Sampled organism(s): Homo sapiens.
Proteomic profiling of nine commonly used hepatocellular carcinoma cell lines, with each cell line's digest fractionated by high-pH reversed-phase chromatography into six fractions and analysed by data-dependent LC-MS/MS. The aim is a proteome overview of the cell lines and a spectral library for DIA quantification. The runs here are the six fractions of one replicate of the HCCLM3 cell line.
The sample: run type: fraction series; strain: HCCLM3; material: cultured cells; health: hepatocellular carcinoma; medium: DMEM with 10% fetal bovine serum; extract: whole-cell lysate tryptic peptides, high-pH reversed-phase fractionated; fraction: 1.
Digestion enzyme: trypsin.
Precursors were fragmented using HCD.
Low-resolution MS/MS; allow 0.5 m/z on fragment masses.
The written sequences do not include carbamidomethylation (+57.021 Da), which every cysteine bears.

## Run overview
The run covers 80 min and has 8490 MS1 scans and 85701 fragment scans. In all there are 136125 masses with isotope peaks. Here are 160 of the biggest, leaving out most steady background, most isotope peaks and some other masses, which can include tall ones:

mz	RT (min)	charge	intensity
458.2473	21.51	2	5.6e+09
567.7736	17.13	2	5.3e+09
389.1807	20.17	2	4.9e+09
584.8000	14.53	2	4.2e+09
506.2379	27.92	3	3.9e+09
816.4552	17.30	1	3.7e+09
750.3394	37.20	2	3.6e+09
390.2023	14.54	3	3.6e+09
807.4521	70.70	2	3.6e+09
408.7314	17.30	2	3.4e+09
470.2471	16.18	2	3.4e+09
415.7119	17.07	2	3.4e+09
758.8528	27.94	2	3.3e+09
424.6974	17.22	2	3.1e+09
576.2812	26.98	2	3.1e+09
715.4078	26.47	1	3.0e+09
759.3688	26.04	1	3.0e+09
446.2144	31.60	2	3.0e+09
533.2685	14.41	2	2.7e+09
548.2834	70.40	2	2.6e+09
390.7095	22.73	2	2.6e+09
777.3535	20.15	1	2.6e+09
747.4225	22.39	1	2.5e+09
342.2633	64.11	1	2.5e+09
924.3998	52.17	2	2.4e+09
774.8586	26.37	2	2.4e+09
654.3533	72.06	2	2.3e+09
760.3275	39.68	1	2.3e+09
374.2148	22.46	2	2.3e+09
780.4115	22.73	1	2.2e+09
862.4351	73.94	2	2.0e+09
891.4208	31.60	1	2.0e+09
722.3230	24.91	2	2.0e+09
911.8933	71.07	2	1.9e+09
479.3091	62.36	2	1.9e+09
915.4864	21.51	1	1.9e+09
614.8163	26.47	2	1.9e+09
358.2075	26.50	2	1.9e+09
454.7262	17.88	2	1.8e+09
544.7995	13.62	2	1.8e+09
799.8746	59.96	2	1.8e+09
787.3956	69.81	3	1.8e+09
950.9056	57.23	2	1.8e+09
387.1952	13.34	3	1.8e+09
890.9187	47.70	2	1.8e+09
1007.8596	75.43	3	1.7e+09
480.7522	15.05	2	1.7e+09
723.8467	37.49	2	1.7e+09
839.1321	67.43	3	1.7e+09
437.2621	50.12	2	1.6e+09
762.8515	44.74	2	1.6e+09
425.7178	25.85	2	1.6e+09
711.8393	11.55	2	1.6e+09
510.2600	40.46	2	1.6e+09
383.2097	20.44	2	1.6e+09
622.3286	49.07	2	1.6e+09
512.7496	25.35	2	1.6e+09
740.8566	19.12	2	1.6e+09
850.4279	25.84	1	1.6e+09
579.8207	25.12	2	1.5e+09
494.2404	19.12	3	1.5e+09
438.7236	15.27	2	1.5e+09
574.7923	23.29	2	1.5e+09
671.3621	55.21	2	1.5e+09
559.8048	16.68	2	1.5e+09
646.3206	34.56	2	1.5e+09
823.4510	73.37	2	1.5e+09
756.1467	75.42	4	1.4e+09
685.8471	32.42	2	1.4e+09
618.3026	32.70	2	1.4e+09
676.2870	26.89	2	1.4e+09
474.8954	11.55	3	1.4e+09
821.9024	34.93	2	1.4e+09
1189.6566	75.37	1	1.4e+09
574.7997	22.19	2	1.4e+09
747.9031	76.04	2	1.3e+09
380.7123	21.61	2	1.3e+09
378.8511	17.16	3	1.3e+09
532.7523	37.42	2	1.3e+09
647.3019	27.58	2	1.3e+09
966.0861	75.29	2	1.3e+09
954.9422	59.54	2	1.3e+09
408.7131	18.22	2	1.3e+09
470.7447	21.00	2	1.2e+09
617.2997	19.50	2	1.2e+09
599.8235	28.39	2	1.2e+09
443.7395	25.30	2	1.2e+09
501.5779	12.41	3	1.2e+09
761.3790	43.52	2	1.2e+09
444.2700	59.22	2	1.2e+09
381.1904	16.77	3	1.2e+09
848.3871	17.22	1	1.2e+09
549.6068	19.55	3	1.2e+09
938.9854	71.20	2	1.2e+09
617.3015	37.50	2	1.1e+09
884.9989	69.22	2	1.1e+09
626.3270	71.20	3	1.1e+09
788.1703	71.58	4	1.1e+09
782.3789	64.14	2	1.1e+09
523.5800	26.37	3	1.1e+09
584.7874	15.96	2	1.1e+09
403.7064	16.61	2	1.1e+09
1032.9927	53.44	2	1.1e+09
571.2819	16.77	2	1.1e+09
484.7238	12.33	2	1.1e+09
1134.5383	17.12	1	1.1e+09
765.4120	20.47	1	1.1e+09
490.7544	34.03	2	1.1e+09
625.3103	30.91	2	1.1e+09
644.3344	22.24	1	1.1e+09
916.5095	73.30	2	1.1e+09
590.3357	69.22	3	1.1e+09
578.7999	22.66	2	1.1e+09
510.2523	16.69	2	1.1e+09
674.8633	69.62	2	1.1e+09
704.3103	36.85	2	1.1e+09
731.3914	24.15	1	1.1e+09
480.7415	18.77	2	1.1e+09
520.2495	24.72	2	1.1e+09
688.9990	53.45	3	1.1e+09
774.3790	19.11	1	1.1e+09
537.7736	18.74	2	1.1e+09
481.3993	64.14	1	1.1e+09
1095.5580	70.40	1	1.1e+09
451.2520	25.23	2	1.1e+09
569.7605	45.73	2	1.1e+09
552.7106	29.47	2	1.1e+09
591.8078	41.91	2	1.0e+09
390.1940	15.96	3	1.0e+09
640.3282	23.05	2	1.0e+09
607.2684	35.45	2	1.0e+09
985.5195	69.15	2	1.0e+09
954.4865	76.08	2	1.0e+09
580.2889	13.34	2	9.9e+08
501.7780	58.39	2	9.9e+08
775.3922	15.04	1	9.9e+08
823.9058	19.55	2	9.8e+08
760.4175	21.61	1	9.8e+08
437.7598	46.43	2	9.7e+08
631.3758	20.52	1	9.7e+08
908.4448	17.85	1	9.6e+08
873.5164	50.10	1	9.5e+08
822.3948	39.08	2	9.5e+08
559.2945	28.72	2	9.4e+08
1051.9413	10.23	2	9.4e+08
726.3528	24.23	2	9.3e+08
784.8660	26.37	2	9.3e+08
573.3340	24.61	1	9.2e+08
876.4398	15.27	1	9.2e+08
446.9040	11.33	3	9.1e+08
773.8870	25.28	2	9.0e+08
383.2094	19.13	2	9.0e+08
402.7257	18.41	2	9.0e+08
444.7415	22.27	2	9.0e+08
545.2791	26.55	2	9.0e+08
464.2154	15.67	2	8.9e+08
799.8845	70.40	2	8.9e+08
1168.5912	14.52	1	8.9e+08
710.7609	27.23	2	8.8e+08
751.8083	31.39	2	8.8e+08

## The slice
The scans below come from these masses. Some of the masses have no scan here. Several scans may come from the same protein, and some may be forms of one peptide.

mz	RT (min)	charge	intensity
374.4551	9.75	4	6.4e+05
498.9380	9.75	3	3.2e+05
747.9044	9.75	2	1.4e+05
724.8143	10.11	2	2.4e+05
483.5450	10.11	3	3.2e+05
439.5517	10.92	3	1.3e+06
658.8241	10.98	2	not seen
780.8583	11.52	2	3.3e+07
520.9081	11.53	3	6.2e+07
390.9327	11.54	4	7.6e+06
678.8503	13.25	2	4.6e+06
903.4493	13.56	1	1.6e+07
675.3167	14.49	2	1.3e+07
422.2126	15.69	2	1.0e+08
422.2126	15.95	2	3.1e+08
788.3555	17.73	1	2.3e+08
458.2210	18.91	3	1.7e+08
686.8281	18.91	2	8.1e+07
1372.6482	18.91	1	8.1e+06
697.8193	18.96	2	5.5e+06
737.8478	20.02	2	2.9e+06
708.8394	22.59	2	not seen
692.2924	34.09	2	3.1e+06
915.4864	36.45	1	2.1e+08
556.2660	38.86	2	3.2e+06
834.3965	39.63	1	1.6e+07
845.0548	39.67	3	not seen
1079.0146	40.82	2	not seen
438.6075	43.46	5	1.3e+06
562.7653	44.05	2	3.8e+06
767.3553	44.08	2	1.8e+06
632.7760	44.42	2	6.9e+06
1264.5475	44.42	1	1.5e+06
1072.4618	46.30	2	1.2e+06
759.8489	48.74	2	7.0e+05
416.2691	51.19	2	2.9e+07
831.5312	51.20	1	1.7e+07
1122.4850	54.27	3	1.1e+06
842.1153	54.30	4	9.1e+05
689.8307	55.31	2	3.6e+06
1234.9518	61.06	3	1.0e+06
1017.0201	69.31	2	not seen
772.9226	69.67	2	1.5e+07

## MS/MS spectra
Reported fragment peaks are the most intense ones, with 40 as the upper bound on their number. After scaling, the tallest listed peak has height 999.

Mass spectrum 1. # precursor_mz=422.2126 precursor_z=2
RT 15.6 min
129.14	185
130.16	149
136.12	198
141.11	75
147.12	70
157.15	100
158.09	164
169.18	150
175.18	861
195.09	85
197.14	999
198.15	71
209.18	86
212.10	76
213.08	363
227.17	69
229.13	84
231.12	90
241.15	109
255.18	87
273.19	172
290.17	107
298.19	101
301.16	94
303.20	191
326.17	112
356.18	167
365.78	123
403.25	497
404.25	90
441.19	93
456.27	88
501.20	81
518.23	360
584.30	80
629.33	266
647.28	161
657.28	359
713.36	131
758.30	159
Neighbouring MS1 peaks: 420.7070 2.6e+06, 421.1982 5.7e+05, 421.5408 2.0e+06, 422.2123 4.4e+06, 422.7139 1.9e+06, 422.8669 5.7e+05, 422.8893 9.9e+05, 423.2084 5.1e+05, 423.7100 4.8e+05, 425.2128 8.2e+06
Best candidate: DLPDEVR
Conf.: possible, 50%
Not ruled out: EVPDLDR - unlikely, 10%
The fragments do not clearly separate these candidates.
Peaks accounted for, assuming the first:
mz,ion
157.15,y1-H2O
158.09,y1-NH3
175.18,y1
212.10,b2-NH3
229.13,b2
298.19,a3
326.17,b3
403.25,y3
404.25,y3+i
441.19,b4
501.20,y4-NH3
518.23,y4

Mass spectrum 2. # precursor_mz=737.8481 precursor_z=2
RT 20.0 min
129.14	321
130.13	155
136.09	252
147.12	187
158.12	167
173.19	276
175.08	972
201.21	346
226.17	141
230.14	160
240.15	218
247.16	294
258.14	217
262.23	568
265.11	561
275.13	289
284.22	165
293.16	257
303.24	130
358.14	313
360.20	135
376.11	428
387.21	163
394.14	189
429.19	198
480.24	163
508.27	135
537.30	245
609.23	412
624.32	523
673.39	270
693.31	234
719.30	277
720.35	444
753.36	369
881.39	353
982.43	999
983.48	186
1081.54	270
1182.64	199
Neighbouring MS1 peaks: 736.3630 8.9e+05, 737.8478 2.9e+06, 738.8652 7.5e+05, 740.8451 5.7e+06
Best candidate: EYTVTQESGPAHR
Conf.: confident, 99%
From: RISC-loading complex subunit TARBP2 (TARBP2, Q15633)
Peaks accounted for:
mz,ion
136.09,Y immonium
158.12,y1-NH3
175.08,y1
265.11,a2
275.13,b2-H2O
293.16,b2
376.11,b3-H2O
394.14,b3
480.24,y4
537.30,y5
624.32,y6
673.39,y12²⁺
753.36,y7
881.39,y8
982.43,y9
983.48,y9+i
1081.54,y10
1182.64,y11

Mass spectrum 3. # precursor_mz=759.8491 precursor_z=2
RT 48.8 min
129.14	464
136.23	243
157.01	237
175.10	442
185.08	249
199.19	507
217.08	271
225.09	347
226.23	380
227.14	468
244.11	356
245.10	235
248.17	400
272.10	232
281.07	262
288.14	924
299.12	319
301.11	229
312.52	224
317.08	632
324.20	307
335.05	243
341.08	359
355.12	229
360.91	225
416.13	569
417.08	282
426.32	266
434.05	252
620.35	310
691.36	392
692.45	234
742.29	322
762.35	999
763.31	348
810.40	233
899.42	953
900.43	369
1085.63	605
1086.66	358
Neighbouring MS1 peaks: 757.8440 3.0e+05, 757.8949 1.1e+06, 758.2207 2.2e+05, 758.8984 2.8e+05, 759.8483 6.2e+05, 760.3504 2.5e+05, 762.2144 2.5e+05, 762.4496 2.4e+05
Best candidate: SCSVWHAASGLMGR
Conf.: confident, 99%
From: Synaptosomal-associated protein 47 (SNAP47, Q5SQN1)
Peaks accounted for:
mz,ion
157.01,y1-H2O
175.10,y1
248.17,b2
317.08,b3-H2O
335.05,b3
416.13,b4-H2O
434.05,b4
620.35,y6 or b5
691.36,y7
762.35,y8
763.31,y8+i
810.40,b7-H2O
899.42,y9 or b8
1085.63,y10
1086.66,y10+i

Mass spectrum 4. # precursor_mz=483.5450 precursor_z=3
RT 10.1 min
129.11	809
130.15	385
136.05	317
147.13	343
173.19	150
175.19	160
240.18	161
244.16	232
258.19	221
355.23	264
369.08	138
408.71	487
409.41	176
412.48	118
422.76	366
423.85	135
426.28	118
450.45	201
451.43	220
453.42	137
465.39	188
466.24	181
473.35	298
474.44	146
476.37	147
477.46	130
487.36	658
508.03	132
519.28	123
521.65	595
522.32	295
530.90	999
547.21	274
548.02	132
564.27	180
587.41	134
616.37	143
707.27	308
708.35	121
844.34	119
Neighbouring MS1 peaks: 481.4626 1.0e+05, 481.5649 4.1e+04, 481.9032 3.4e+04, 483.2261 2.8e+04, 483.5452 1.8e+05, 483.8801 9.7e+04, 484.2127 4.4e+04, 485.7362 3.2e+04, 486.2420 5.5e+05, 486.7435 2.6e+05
Best candidate: RTCECHESIEK
Conf.: confident, 99%
From: Centrosomal protein of 192 kDa (CEP192, Q8TEP8)
Peaks accounted for:
mz,ion
129.11,a1 or y1-H2O
147.13,y1
240.18,b2-H2O
258.19,b2
422.76,b6²⁺
476.37,y4
487.36,b7²⁺
519.28,a4
530.90,b8²⁺
547.21,b4
548.02,b4+i
587.41,b9²⁺ or y9-H2O²⁺
707.27,b5
708.35,b5+i
844.34,b6

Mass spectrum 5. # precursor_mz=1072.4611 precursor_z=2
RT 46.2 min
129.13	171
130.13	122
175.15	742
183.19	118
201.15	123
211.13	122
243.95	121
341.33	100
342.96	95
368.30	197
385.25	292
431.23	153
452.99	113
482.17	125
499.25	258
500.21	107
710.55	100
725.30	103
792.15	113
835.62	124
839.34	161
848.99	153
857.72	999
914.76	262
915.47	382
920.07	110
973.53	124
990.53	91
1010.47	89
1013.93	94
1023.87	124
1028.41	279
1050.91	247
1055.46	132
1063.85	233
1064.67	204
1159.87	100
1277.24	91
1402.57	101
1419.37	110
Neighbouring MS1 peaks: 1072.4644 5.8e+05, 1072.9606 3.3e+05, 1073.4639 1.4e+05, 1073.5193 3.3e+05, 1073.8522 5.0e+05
Best candidate: VTDDMYAEQTENPENPLR with a sodium ion in place of a proton (+21.982 Da); the site is not settled
Conf.: probable, 90%
From: Transcriptional regulator QRICH1 (QRICH1, Q2TAL8)
Peaks accounted for:
mz,ion
175.15,y1
183.19,b2-H2O
201.15,b2
368.30,y3-NH3
385.25,y3
431.23,b4
499.25,y4
500.21,y4+i
710.55,y12²⁺
725.30,b6
792.15,y13²⁺
839.34,y7
857.72,y14²⁺
973.53,y8-NH3
990.53,y8
1013.93,y17-H2O²⁺
1402.57,b12-NH3 or y12-NH3

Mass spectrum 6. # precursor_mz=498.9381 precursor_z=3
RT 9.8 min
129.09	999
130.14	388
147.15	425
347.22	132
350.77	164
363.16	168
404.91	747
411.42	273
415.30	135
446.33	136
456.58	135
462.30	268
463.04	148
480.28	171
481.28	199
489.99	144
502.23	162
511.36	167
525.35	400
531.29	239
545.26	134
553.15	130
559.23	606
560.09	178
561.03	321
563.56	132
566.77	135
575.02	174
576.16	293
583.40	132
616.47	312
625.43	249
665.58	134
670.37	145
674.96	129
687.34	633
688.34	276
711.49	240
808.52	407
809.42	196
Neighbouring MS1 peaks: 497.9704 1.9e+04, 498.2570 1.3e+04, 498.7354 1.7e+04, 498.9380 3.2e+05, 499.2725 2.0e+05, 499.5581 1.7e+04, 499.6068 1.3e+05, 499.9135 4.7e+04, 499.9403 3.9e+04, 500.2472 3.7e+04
Best candidate: REESGKPGAHVTVK
Conf.: confident, 99%
From: Heterogeneous nuclear ribonucleoproteins A2/B1 (HNRNPA2B1, P22626)
Peaks accounted for:
mz,ion
129.09,y1-H2O or a1
147.15,y1
347.22,y3
404.91,y8²⁺
415.30,b3
446.33,y4
502.23,b4
525.35,b10²⁺
531.29,a5
559.23,b5
560.09,b5+i
575.02,b11²⁺
583.40,y5
616.47,b12-H2O²⁺
625.43,b12²⁺
674.96,b13²⁺
687.34,b6
688.34,b6+i
711.49,y7
808.52,y8
809.42,y8+i

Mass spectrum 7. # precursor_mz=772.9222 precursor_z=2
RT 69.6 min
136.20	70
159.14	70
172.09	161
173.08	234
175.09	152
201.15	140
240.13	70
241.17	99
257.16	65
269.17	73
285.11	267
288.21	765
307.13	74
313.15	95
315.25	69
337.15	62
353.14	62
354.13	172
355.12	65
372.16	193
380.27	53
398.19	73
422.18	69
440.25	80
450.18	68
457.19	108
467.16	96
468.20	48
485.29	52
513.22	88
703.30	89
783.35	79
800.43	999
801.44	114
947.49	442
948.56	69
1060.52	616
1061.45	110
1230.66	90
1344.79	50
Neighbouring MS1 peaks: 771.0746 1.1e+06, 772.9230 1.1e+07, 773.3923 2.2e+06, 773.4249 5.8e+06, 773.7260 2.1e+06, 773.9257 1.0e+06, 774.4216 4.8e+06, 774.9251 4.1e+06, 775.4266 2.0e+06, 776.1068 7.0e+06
Best candidate: SINGILFPGGSVDLR
Conf.: confident, 99%
From: Gamma-glutamyl hydrolase (GGH, Q92820)
Peaks accounted for:
mz,ion
173.08,a2
175.09,y1
201.15,b2
288.21,y2
315.25,b3
354.13,b4-H2O
372.16,b4
457.19,a5
467.16,b5-H2O
703.30,y7
783.35,y8-NH3
800.43,y8
801.44,y8+i
947.49,y9
948.56,y9+i
1060.52,y10
1061.45,y10+i
1230.66,y12
1344.79,y13

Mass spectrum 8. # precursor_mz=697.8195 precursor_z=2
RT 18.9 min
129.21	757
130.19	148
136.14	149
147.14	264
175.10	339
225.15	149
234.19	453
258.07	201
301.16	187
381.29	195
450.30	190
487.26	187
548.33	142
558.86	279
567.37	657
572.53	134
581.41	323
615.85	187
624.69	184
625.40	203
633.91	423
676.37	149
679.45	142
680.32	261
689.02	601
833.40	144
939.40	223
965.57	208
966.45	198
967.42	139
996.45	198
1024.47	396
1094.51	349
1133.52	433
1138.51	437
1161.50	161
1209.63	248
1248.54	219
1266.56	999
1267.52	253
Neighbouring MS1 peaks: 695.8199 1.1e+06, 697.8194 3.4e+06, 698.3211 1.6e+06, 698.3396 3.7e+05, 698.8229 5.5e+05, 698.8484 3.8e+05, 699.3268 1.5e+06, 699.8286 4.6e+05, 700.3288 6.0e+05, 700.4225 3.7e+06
Best candidate: KGDECELLGHSK with a sodium ion in place of a proton (+21.982 Da); the site is not settled
Conf.: probable, 90%
From: Elongation factor Tu, mitochondrial (TUFM, P49411)
Peaks accounted for:
mz,ion
129.21,y1-H2O
147.14,y1
234.19,y2
301.16,b3
581.41,b10²⁺
633.91,y11²⁺
689.02,precursor-H2O²⁺
965.57,y8
996.45,a9
1024.47,b9
1094.51,y9
1161.50,b10
1209.63,y10
1248.54,b11
1266.56,y11
1267.52,y11+i

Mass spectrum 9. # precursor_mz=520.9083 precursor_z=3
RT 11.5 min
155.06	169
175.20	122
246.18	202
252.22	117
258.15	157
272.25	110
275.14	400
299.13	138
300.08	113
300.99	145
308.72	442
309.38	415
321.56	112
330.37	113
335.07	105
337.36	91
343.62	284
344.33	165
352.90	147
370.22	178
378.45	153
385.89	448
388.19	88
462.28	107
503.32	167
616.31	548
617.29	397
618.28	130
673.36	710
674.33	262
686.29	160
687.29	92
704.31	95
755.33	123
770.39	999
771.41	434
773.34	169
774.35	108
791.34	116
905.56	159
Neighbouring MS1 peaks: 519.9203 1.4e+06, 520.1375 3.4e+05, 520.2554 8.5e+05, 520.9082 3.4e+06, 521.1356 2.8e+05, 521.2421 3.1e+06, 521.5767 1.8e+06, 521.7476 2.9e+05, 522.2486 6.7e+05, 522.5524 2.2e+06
Best candidate: HHLDNSSPGPGSEAR
Conf.: confident, 99%
From: Ataxin-2-like protein (ATXN2L, Q8WWM7)
Peaks accounted for:
mz,ion
175.20,y1
246.18,y2
252.22,b4²⁺
275.14,b2
308.72,y6²⁺
309.38,b5²⁺
337.36,y7²⁺
352.90,b6²⁺
370.22,b3-H2O
385.89,y8²⁺
388.19,b3
462.28,y4
503.32,b4
616.31,y6
673.36,y7
674.33,y7+i
686.29,b6-H2O
704.31,b6
770.39,y8
771.41,y8+i
773.34,b7-H2O
774.35,b7-H2O+i
791.34,b7

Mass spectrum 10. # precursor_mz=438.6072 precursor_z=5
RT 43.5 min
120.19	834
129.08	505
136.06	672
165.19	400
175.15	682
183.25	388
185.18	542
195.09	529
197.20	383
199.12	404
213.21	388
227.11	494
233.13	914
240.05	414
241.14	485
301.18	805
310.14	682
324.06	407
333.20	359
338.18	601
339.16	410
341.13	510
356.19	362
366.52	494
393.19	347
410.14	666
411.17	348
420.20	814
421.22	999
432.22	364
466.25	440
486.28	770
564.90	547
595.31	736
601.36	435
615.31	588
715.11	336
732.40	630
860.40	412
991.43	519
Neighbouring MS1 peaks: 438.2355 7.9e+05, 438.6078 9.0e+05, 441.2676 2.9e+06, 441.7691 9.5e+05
Best candidate: LFQQIMHYHMQHEQYR
Conf.: confident, 99%
From: Vacuolar protein sorting-associated protein 11 homolog (VPS11, Q9H270)
Peaks accounted for:
mz,ion
120.19,F immonium
136.06,Y immonium
175.15,y1
233.13,a2
338.18,y2
466.25,y3
564.90,y8²⁺
595.31,y4
715.11,y10²⁺
732.40,y5
860.40,y6
991.43,y7

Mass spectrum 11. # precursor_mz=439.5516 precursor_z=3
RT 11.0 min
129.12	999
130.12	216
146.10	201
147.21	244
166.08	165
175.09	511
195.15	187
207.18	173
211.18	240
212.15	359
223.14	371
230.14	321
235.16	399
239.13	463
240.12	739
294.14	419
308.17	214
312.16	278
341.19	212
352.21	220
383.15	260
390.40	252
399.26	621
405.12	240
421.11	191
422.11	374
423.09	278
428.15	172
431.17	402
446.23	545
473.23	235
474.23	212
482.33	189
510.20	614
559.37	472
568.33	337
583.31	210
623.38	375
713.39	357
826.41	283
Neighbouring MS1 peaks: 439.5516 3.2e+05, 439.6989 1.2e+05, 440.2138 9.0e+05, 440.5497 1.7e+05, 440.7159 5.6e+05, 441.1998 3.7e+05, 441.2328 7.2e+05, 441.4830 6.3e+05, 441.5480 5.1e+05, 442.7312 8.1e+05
Best candidate: QQPHISNEAHR
Conf.: confident, 99%
From: Protein TANC1 (TANC1, Q9C0D5)
Peaks accounted for:
mz,ion
175.09,y1
240.12,b2-NH3
312.16,y2
383.15,y3
473.23,b4-H2O or y8-H2O²⁺
482.33,y8²⁺
713.39,y6
826.41,y7

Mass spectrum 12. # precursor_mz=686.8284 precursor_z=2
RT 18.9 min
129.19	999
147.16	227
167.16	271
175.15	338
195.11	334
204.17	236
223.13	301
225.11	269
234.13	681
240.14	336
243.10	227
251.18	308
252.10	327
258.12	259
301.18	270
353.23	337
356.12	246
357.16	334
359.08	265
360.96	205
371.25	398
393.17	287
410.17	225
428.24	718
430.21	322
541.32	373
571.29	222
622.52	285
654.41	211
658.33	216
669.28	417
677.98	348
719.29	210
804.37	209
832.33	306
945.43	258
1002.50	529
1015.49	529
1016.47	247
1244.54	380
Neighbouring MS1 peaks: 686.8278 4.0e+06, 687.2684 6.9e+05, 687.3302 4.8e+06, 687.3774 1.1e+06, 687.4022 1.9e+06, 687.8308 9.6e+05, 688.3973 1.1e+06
Compared with scan 8, this peptide measures about 21.98 Da lighter. The peaks in common include that scan's b3, y1 and y2. Moved by the same mass: scan 8's b9 to 1002.50, y11 to 1244.54.
Best candidate: KGDECELLGHSK
Conf.: confident, 99%
From: Elongation factor Tu, mitochondrial (TUFM, P49411)
Peaks accounted for:
mz,ion
129.19,y1-H2O
147.16,y1
234.13,y2
301.18,b3
353.23,y3-H2O
371.25,y3
410.17,y4-H2O
428.24,y4
430.21,b4
541.32,y5
654.41,y6
677.98,precursor-H2O²⁺
719.29,b6
804.37,a7
832.33,b7
945.43,b8
1002.50,b9
1244.54,y11

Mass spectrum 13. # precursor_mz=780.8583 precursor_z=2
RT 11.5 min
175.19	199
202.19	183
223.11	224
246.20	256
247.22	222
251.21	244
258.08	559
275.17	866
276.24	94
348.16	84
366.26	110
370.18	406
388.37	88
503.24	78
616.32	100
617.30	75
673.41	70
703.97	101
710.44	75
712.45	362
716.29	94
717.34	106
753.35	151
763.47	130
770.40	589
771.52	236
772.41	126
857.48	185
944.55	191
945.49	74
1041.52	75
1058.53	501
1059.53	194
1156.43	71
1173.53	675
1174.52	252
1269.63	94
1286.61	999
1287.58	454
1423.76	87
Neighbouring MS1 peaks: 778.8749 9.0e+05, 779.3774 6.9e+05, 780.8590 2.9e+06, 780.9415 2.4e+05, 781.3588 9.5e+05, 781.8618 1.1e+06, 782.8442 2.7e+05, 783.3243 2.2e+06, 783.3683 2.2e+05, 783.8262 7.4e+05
Same neutral mass as scan 9, in a different charge state and at about the same time. The peaks in common include that scan's b2, b3, b4, y1, y2, y6, y7 and y8.
Best candidate: HHLDNSSPGPGSEAR
Conf.: confident, 99%
From: Ataxin-2-like protein (ATXN2L, Q8WWM7)
Peaks accounted for:
mz,ion
175.19,y1
246.20,y2
275.17,b2
370.18,b3-H2O
388.37,b3
503.24,b4
616.32,y6
617.30,b5
673.41,y7
712.45,y14²⁺
753.35,y8-NH3
770.40,y8
771.52,y8+i
857.48,y9
944.55,y10
945.49,b9
1041.52,y11-NH3
1058.53,y11
1059.53,y11+i
1156.43,y12-NH3
1173.53,y12
1174.52,y12+i
1269.63,y13-NH3
1286.61,y13
1287.58,y13+i
1423.76,y14

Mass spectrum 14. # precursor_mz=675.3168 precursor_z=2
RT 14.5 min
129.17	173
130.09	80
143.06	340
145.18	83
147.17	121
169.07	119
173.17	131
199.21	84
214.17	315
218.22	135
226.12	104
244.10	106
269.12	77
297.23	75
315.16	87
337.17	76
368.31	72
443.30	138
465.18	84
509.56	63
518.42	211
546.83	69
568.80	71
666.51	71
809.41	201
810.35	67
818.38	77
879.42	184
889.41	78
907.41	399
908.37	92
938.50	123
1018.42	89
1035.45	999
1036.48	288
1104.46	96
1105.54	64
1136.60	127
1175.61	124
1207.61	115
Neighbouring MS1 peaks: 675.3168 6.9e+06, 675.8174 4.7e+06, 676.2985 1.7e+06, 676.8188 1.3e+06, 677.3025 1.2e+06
Best candidate: AAATPESQEPQAK with a sodium ion in place of a proton (+21.982 Da) (unlocalised)
Conf.: probable, 90%
From: MARCKS-related protein (MARCKSL1, P49006)
Peaks accounted for:
mz,ion
129.17,y1-H2O
143.06,b2
147.17,y1
214.17,b3
218.22,y2
297.23,b4-H2O
315.16,b4
443.30,y4
518.42,y9²⁺
568.80,y10²⁺
666.51,precursor-H2O²⁺
809.41,y7
810.35,y7+i
879.42,a9
889.41,b9-H2O
907.41,b9
908.37,b9+i
938.50,y8
1018.42,y9-NH3
1035.45,y9
1036.48,y9+i
1136.60,y10
1175.61,a12
1207.61,y11

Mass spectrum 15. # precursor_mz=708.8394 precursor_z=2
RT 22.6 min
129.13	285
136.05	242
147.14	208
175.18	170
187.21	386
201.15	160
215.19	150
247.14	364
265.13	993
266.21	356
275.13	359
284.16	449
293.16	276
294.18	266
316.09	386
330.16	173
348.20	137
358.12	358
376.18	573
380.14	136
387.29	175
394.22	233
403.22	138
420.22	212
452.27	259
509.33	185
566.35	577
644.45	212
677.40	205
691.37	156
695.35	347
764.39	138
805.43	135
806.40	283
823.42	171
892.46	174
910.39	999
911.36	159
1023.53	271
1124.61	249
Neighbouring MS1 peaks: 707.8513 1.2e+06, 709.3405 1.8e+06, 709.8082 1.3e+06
Best candidate: EYTLSQEGGPAHK
Conf.: confident, 99%
From: Interferon-inducible double-stranded RNA-dependent protein kinase activator A (PRKRA, O75569)
Peaks accounted for:
mz,ion
129.13,y1-H2O
136.05,Y immonium
147.14,y1
265.13,a2
275.13,b2-H2O
284.16,y2
293.16,b2
348.20,y7²⁺
376.18,b3-H2O
394.22,b3
403.22,y8-H2O²⁺
452.27,y4
509.33,y5
566.35,y6
644.45,y12²⁺
677.40,y7-H2O
695.35,y7
805.43,y8-H2O
806.40,y8-NH3
823.42,y8
892.46,y9-H2O
910.39,y9
911.36,y9+i
1023.53,y10
1124.61,y11

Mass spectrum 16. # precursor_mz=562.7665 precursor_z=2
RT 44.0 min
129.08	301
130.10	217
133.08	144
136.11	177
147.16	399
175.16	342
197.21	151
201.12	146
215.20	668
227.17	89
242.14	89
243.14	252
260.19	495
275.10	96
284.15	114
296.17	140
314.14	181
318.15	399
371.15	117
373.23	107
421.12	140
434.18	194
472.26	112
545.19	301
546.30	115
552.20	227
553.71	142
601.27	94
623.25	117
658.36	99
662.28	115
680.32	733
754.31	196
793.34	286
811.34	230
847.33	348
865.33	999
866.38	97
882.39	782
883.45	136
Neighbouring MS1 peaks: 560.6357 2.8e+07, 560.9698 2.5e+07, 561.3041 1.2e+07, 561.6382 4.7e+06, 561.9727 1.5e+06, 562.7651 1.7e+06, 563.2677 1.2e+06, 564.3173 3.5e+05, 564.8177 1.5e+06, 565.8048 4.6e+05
Best candidate: ELAMPGEDLK, carrying a sodium ion in place of a proton (+21.982 Da) at an undetermined site
Conf.: probable, 90%
From: Elongation factor Tu, mitochondrial (TUFM, P49411)
Peaks accounted for:
mz,ion
129.08,y1-H2O
147.16,y1
215.20,a2
242.14,y2-H2O
243.14,b2
260.19,y2
296.17,b3-H2O
314.14,b3
553.71,precursor-H2O²⁺
662.28,y6-H2O
680.32,y6
793.34,y7-H2O
811.34,y7
847.33,b8-H2O
865.33,b8
866.38,b8+i
882.39,y8
883.45,y8+i

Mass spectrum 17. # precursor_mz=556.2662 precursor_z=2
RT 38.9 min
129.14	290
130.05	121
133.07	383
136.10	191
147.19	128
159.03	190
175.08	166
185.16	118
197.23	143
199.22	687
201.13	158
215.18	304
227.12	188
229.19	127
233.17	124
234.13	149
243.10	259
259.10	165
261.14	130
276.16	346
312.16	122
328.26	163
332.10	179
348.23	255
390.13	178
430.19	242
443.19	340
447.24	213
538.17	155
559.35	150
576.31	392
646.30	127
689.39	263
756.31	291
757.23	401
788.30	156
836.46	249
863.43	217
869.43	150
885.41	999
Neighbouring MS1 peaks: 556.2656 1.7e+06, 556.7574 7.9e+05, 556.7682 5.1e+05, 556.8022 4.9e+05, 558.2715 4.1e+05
Best candidate: LLPDDPYEK, carrying a sodium ion in place of a proton (+21.982 Da) at an undetermined site
Conf.: probable, 90%
From: Glutathione S-transferase omega-1 (GSTO1, P78417)
Peaks accounted for:
mz,ion
129.14,y1-H2O
136.10,Y immonium
147.19,y1
199.22,a2
227.12,b2
276.16,y2
443.19,y7²⁺
576.31,b5
788.30,y6
836.46,b7
885.41,y7

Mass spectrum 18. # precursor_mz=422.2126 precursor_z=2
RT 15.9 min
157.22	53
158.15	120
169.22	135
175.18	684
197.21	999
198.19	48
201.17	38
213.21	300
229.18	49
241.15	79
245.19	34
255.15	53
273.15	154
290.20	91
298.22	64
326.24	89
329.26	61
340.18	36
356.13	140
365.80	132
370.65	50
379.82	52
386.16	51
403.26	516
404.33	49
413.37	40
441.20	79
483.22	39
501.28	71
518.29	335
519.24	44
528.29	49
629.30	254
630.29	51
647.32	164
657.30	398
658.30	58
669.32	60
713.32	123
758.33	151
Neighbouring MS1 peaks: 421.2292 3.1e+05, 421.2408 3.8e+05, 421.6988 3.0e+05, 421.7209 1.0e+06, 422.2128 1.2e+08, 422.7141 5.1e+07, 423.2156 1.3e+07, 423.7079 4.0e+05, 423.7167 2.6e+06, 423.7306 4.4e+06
Best candidate: DLPDEVR
Conf.: possible, 45%
Not ruled out: EVPDLDR - unlikely, 15%
The fragments do not clearly separate these candidates.
Peaks accounted for, assuming the first:
mz,ion
157.22,y1-H2O
158.15,y1-NH3
175.18,y1
201.17,a2
229.18,b2
298.22,a3
326.24,b3
386.16,y3-NH3
403.26,y3
404.33,y3+i
441.20,b4
501.28,y4-NH3
518.29,y4
519.24,y4+i
669.32,b6

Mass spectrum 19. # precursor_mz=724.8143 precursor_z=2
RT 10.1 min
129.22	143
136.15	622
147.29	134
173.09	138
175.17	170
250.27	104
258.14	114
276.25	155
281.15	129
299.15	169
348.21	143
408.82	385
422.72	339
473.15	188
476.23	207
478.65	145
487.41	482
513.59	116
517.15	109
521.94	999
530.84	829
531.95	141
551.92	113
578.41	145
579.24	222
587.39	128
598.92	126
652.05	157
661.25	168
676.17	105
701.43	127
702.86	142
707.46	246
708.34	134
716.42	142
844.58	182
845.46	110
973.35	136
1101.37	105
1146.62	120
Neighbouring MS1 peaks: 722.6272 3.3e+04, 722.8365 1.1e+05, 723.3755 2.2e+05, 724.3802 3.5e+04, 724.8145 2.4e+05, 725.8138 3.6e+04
Same neutral mass as scan 4, in a different charge state and at about the same time. Recurring here: that scan's b2, b5, b6, b6²⁺, b7²⁺, b8²⁺, y1 and y4.
Best candidate: RTCECHESIEK
Conf.: confident, 99%
From: Centrosomal protein of 192 kDa (CEP192, Q8TEP8)
Peaks accounted for:
mz,ion
129.22,a1 or y1-H2O
147.29,y1
258.14,b2
276.25,y2
422.72,b6²⁺
476.23,y4
487.41,b7²⁺
521.94,b8-H2O²⁺
530.84,b8²⁺
652.05,b10²⁺
707.46,b5
708.34,b5+i
844.58,b6
845.46,b6+i
973.35,b7

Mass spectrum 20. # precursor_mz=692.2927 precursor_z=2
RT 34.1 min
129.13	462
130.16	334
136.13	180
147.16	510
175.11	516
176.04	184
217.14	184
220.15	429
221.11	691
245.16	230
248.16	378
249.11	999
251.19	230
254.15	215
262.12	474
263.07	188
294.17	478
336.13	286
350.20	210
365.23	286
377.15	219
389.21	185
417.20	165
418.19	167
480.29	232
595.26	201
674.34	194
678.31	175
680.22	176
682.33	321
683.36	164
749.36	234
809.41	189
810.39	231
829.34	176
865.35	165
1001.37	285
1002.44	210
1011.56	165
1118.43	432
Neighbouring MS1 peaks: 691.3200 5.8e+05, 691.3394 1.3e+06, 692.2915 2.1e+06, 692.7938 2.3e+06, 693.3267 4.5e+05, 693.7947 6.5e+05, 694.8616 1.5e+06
Best candidate: QHSSDSFDDAFK
Conf.: confident, 99%
From: Cap-specific mRNA (nucleoside-2'-O-)-methyltransferase 1 (CMTR1, Q8N1G2)
Peaks accounted for:
mz,ion
129.13,y1-H2O
147.16,y1
248.16,b2-H2O
249.11,b2-NH3
294.17,y2
336.13,b3-NH3
365.23,y3
480.29,y4
595.26,y5
829.34,y7
1001.37,b9-H2O
1002.44,b9-H2O+i
1118.43,y10

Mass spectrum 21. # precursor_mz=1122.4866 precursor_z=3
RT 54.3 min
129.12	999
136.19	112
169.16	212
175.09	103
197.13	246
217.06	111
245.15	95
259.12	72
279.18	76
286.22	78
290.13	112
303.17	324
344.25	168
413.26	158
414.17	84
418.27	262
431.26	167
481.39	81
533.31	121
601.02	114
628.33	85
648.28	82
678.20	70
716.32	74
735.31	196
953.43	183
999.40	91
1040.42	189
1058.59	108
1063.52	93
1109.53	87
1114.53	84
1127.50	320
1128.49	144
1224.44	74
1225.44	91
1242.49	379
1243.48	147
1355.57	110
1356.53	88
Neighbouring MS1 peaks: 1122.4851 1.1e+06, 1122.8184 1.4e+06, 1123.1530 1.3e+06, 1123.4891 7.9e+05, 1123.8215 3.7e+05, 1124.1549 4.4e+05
Best candidate: GVKPVFSIGDEEEYDTDEIDSSSMSDDDRK
Conf.: probable, 90%
From: TBC1 domain family member 23 (TBC1D23, Q9NUY8)
Peaks accounted for:
mz,ion
129.12,a2 or y1-H2O
136.19,Y immonium
286.22,y2-NH3
303.17,y2
418.27,y3
481.39,b5
533.31,y4
628.33,b6
648.28,y5
678.20,y12²⁺
735.31,y6
953.43,y8
1040.42,y9
1109.53,y10-H2O
1127.50,y10
1128.49,y10+i
1224.44,y11-H2O
1225.44,y11-NH3
1242.49,y11
1243.48,y11+i
1355.57,y12
1356.53,y12+i

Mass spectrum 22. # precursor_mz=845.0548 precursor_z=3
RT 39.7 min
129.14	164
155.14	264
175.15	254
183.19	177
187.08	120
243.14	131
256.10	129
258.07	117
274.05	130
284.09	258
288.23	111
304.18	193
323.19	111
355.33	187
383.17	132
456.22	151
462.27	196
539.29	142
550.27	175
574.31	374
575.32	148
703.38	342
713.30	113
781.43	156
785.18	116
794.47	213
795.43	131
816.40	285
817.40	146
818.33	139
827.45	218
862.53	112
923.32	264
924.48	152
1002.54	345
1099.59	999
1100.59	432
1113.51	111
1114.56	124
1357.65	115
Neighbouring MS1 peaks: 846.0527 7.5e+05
Best candidate: PLCTGHQEPGVEEPGELEAAQER
Conf.: confident, 99%
From: Leukocyte receptor cluster member 9 (LENG9, Q96B70)
Peaks accounted for:
mz,ion
175.15,y1
183.19,a2
304.18,y2
462.27,b8²⁺
539.29,b10²⁺
550.27,y10²⁺
574.31,y5
575.32,y5+i
703.38,y6
794.47,b7
795.43,b7+i
816.40,y7
817.40,y7+i
923.32,b8
924.48,b8+i
1002.54,y9
1099.59,y10
1100.59,y10+i
1357.65,y12

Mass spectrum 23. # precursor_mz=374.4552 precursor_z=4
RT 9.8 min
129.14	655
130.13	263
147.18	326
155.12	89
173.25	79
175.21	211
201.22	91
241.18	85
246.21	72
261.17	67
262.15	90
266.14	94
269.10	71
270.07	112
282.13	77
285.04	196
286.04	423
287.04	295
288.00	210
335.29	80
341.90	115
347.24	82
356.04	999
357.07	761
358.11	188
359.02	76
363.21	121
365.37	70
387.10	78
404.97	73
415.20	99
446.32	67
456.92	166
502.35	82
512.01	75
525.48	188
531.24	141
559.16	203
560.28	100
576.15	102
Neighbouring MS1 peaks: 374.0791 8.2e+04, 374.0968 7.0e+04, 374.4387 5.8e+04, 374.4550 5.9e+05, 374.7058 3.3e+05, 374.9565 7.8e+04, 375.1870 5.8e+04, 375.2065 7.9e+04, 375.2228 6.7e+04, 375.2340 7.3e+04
The same neutral mass as scan 6, in a different charge state and at about the same time. Recurring here: that scan's b3, b4, b5, b10²⁺, y1, y3, y4 and y8²⁺.
Best candidate: REESGKPGAHVTVK
Conf.: confident, 99%
From: Heterogeneous nuclear ribonucleoproteins A2/B1 (HNRNPA2B1, P22626)
Peaks accounted for:
mz,ion
129.14,a1 or y1-H2O
147.18,y1
246.21,y2
269.10,b2-NH3
286.04,b2
347.24,y3
356.04,y7²⁺
387.10,a3
404.97,y8²⁺
415.20,b3
446.32,y4
456.92,b9²⁺
502.35,b4
525.48,b10²⁺
559.16,b5
560.28,b5+i

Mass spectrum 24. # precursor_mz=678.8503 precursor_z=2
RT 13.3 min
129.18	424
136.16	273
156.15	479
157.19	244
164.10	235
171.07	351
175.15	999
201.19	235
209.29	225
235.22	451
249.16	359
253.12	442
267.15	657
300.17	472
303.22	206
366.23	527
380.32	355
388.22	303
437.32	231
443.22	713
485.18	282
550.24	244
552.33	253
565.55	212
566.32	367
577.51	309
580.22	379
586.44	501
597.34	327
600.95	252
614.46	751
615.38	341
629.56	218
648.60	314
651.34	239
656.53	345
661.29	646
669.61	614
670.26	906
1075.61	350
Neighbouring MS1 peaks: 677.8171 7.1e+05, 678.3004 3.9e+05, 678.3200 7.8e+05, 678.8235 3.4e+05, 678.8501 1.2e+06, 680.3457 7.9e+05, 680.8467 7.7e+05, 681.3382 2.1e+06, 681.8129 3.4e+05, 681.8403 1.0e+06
Best candidate: KGPGAGSALDDGRR
Conf.: likely, 70%
Not ruled out: YAPKLDSPYFR - unlikely, 10%
The fragments do not clearly separate these candidates.
From: AP-2 complex subunit alpha-1 (AP2A1, O95782), if the peptide is right
Peaks accounted for, assuming the first:
mz,ion
175.15,y1
388.22,y3
485.18,y4-H2O or b11²⁺
586.44,y12²⁺
670.26,precursor-H2O²⁺

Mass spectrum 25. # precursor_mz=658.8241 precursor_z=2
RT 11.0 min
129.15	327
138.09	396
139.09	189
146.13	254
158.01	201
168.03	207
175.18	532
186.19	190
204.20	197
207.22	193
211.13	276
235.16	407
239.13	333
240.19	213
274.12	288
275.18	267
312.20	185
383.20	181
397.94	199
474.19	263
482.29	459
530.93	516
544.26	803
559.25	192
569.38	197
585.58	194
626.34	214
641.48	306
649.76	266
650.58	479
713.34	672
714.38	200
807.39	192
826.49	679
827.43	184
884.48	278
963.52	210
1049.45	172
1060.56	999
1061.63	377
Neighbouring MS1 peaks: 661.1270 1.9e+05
The same neutral mass as scan 11, in a different charge state and at about the same time. The peaks in common include scan 11's y1, y2, y3, y6, y7 and y8²⁺.
Best candidate: QQPHISNEAHR
Conf.: confident, 99%
From: Protein TANC1 (TANC1, Q9C0D5)
Peaks accounted for:
mz,ion
175.18,y1
239.13,b2-H2O
312.20,y2
383.20,y3
474.19,b4-NH3
482.29,y8²⁺
530.93,y9²⁺
626.34,y5
649.76,precursor-H2O²⁺
713.34,y6
714.38,y6+i
826.49,y7
827.43,y7+i
963.52,y8
1060.56,y9
1061.63,y9+i

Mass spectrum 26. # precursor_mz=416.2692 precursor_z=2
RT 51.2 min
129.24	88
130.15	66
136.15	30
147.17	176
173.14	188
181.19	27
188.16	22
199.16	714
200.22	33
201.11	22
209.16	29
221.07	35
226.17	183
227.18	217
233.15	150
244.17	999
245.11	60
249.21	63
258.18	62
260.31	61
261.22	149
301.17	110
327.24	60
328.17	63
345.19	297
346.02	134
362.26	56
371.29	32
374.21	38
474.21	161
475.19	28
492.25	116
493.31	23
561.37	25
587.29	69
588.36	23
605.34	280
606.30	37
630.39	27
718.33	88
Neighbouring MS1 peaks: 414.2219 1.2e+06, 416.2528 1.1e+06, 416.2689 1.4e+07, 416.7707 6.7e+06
Best candidate: LIIFTPK
Conf.: confident, 99%
From: 2-oxoglutarate dehydrogenase complex component E1 (OGDH, Q02218) (or a close relative)
Peaks accounted for:
mz,ion
147.17,y1
199.16,a2
209.16,b2-H2O
226.17,y2-H2O
227.18,b2
244.17,y2
327.24,y3-H2O
328.17,y3-NH3
345.19,y3
474.21,y4-H2O
492.25,y4
493.31,y4+i
587.29,y5-H2O
605.34,y5
606.30,y5+i
718.33,y6

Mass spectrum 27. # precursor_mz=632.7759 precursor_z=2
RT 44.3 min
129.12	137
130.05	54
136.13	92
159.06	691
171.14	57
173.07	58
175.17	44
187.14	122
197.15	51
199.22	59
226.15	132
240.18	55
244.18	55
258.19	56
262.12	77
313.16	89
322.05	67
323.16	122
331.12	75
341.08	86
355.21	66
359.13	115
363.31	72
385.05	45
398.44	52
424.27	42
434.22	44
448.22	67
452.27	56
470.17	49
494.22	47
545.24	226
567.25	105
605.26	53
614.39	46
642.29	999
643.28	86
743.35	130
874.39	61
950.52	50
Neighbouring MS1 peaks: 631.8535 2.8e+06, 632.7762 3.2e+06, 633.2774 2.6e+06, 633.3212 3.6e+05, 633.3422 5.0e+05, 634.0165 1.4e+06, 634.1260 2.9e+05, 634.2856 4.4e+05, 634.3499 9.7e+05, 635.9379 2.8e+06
Best candidate: N[Deamidated]GWYTPPKEDG
Conf.: probable, 95%
From: Ubiquitin-conjugating enzyme E2 Q1 (UBE2Q1, Q7Z7E8) (or a close relative)
Peaks accounted for:
mz,ion
136.13,Y immonium
159.06,W immonium
331.12,a3
341.08,b3-H2O
359.13,b3
448.22,y4
494.22,a4
545.24,y5
605.26,b5-H2O
642.29,y6
643.28,y6+i
743.35,y7

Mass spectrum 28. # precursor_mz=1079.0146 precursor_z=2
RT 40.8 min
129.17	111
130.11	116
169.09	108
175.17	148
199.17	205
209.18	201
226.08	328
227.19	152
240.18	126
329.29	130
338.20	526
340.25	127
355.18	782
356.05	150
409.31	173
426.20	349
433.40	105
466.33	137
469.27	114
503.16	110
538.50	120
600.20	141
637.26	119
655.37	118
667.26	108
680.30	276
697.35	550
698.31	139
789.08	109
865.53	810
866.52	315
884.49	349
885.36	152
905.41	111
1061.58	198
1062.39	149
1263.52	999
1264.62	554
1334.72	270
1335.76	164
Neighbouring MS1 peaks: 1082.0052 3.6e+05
Best candidate: EPELPQEAPATEPAPPPACR
Conf.: confident, 99%
From: Leukocyte receptor cluster member 9 (LENG9, Q96B70)
Peaks accounted for:
mz,ion
175.17,y1
199.17,a2
209.18,b2-H2O
338.20,b3-H2O
469.27,b4
503.16,y4
600.20,y5
680.30,y6-NH3
697.35,y6
698.31,y6+i
865.53,y8
866.52,y8+i
1263.52,y12
1264.62,y12+i
1334.72,y13
1335.76,y13+i

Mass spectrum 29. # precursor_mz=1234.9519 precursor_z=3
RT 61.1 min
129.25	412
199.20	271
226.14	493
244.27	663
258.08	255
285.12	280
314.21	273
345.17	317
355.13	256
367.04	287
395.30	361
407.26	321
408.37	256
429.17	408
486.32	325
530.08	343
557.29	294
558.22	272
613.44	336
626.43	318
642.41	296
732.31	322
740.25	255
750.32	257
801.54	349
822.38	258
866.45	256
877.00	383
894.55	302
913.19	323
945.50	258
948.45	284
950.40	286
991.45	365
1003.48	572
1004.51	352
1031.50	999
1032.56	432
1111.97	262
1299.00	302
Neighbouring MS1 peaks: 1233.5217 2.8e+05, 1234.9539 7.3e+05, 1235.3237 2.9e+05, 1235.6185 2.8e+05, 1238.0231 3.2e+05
Best candidate: LISEQVSHHPPISAFHAEGLNNDFIFHGSIYPK selected as M+1
Conf.: probable, 90%
From: Oxysterol-binding protein-related protein 1 (OSBPL1A, Q9BXW6)
Peaks accounted for:
mz,ion
129.25,y1-H2O
199.20,a2
226.14,y2-H2O
244.27,y2
314.21,b3
407.26,y3
613.44,b11²⁺
642.41,a6
801.54,y7
822.38,b15²⁺
866.45,a8
894.55,b8
948.45,y8
991.45,b18²⁺
1031.50,b9
1032.56,b9+i

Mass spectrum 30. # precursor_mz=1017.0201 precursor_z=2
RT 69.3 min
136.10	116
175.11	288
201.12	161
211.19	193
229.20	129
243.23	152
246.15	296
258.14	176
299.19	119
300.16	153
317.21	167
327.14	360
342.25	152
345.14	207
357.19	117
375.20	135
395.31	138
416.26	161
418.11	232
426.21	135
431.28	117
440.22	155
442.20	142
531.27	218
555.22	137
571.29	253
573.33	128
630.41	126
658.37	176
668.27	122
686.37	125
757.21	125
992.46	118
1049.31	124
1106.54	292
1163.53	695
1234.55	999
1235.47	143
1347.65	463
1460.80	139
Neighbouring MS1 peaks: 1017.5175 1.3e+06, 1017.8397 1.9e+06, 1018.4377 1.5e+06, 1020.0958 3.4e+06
Best candidate: SGSIVELIAGGGSSCSPVLSR
Conf.: confident, 99%
From: Huntingtin (HTT, P42858)
Peaks accounted for:
mz,ion
175.11,y1
317.21,a4
327.14,b4-H2O
345.14,b4
357.19,y3-H2O
375.20,y3
416.26,a5
426.21,b5-H2O
555.22,b6-H2O
571.29,y5
573.33,b6
658.37,y6
668.27,b7-H2O
686.37,b7
992.46,y9
1106.54,y11
1163.53,y12
1234.55,y13
1235.47,y13+i
1347.65,y14
1460.80,y15

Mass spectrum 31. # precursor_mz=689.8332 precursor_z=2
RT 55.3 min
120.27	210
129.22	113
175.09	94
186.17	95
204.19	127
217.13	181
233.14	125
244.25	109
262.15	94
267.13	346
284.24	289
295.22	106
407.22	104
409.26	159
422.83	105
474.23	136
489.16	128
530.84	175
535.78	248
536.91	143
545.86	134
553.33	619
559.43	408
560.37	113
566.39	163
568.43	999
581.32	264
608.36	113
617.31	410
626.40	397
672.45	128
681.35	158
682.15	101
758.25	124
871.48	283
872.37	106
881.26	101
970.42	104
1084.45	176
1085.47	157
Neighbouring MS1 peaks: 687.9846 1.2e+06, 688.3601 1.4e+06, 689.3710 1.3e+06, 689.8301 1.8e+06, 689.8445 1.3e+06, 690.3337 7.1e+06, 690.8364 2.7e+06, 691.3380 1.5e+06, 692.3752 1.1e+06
Best candidate: FFNVLTTNTDGK + a sodium ion in place of a proton (+21.982 Da) (site open)
Conf.: possible, 40%
From: Gamma-glutamyl hydrolase (GGH, Q92820), if the peptide is right
Peaks accounted for:
mz,ion
129.22,y1-H2O
186.17,y2-H2O
204.19,y2
267.13,a2
295.22,b2
409.26,b3
758.25,y7
871.48,y8
872.37,y8+i
970.42,y9
1084.45,y10

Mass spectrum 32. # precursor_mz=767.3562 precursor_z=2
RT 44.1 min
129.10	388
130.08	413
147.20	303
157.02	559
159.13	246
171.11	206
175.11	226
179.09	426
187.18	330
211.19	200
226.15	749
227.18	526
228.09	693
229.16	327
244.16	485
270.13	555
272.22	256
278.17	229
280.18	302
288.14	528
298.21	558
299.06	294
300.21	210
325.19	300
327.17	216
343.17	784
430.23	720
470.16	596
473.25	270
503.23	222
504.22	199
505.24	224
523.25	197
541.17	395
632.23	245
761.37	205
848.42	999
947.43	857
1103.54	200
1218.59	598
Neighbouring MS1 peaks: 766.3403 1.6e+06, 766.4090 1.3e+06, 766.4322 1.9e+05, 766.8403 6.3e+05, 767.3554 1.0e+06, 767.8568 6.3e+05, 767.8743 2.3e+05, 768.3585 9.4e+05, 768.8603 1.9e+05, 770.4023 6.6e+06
Best candidate: EWN[Deamidated]GVVSESDSPVK
Conf.: confident, 98%
From: DNA ligase 1 (LIG1, P18858)
Peaks accounted for:
mz,ion
129.10,y1-H2O
130.08,y1-NH3
147.20,y1
159.13,W immonium
228.09,y2-H2O
288.14,a2
325.19,y3-H2O
343.17,y3
430.23,y4
470.16,b4-H2O
632.23,y6
761.37,y7
848.42,y8
947.43,y9
1103.54,y11
1218.59,y12

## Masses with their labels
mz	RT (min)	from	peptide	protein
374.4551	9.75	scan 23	REESGKPGAHVTVK	HNRNPA2B1
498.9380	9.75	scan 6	REESGKPGAHVTVK	HNRNPA2B1
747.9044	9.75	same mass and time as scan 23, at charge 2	REESGKPGAHVTVK	HNRNPA2B1
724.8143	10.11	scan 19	RTCECHESIEK	CEP192
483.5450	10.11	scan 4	RTCECHESIEK	CEP192
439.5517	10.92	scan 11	QQPHISNEAHR	TANC1
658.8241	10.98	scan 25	QQPHISNEAHR	TANC1
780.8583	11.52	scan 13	HHLDNSSPGPGSEAR	ATXN2L
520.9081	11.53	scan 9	HHLDNSSPGPGSEAR	ATXN2L
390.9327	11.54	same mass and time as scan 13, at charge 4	HHLDNSSPGPGSEAR	ATXN2L
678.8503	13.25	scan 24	KGPGAGSALDDGRR (uncertain)	AP2A1, if the peptide is right
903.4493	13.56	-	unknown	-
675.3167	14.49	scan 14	AAATPESQEPQAK and a sodium ion in place of a proton (+21.982 Da), position not fixed by the fragments	MARCKSL1
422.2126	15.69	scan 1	DLPDEVR (uncertain)	-
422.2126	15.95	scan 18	DLPDEVR (only a guess)	-
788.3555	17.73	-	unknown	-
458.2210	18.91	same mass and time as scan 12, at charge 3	KGDECELLGHSK	TUFM
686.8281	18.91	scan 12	KGDECELLGHSK	TUFM
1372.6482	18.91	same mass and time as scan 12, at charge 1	KGDECELLGHSK	TUFM
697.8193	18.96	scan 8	KGDECELLGHSK and a sodium ion in place of a proton (+21.982 Da), position not fixed by the fragments	TUFM
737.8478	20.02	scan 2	EYTVTQESGPAHR	TARBP2
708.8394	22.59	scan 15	EYTLSQEGGPAHK	PRKRA
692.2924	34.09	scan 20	QHSSDSFDDAFK	CMTR1
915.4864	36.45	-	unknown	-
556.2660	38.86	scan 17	LLPDDPYEK and a sodium ion in place of a proton (+21.982 Da), position not fixed by the fragments	GSTO1
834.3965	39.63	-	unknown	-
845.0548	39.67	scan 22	PLCTGHQEPGVEEPGELEAAQER	LENG9
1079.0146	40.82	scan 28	EPELPQEAPATEPAPPPACR	LENG9
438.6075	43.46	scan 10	LFQQIMHYHMQHEQYR	VPS11
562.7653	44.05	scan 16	ELAMPGEDLK, carrying a sodium ion in place of a proton (+21.982 Da) at an undetermined site	TUFM
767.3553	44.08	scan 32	EWN[Deamidated]GVVSESDSPVK	LIG1
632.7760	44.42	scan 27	N[Deamidated]GWYTPPKEDG	UBE2Q1 (or a close relative)
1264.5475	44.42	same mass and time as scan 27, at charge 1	N[Deamidated]GWYTPPKEDG	UBE2Q1 (or a close relative)
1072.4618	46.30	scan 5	VTDDMYAEQTENPENPLR with a sodium ion in place of a proton (+21.982 Da); the site is not settled	QRICH1
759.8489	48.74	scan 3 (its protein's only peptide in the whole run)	SCSVWHAASGLMGR	SNAP47 (rests on one peptide)
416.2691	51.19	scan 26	LIIFTPK	OGDH (or a close relative)
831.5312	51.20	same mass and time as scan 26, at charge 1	LIIFTPK	OGDH (or a close relative)
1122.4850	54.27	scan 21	GVKPVFSIGDEEEYDTDEIDSSSMSDDDRK	TBC1D23
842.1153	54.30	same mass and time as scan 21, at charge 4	GVKPVFSIGDEEEYDTDEIDSSSMSDDDRK	TBC1D23
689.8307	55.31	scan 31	FFNVLTTNTDGK with a sodium ion in place of a proton (+21.982 Da) (unlocalised) (only a guess)	GGH, if the peptide is right
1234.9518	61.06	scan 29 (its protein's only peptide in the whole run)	LISEQVSHHPPISAFHAEGLNNDFIFHGSIYPK selected as M+1	OSBPL1A (rests on one peptide)
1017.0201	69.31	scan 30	SGSIVELIAGGGSSCSPVLSR	HTT
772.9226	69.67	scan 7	SINGILFPGGSVDLR	GGH

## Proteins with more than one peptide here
- Scans 8, 12 and 16: 2 peptides of Elongation factor Tu, mitochondrial (TUFM, P49411). These scans cover residues 289-300 and 399-408 of its 455 residues.
- Scans 22 and 28: 2 peptides of Leukocyte receptor cluster member 9 (LENG9, Q96B70). These scans cover residues 28-47 and 217-239 of its 501 residues.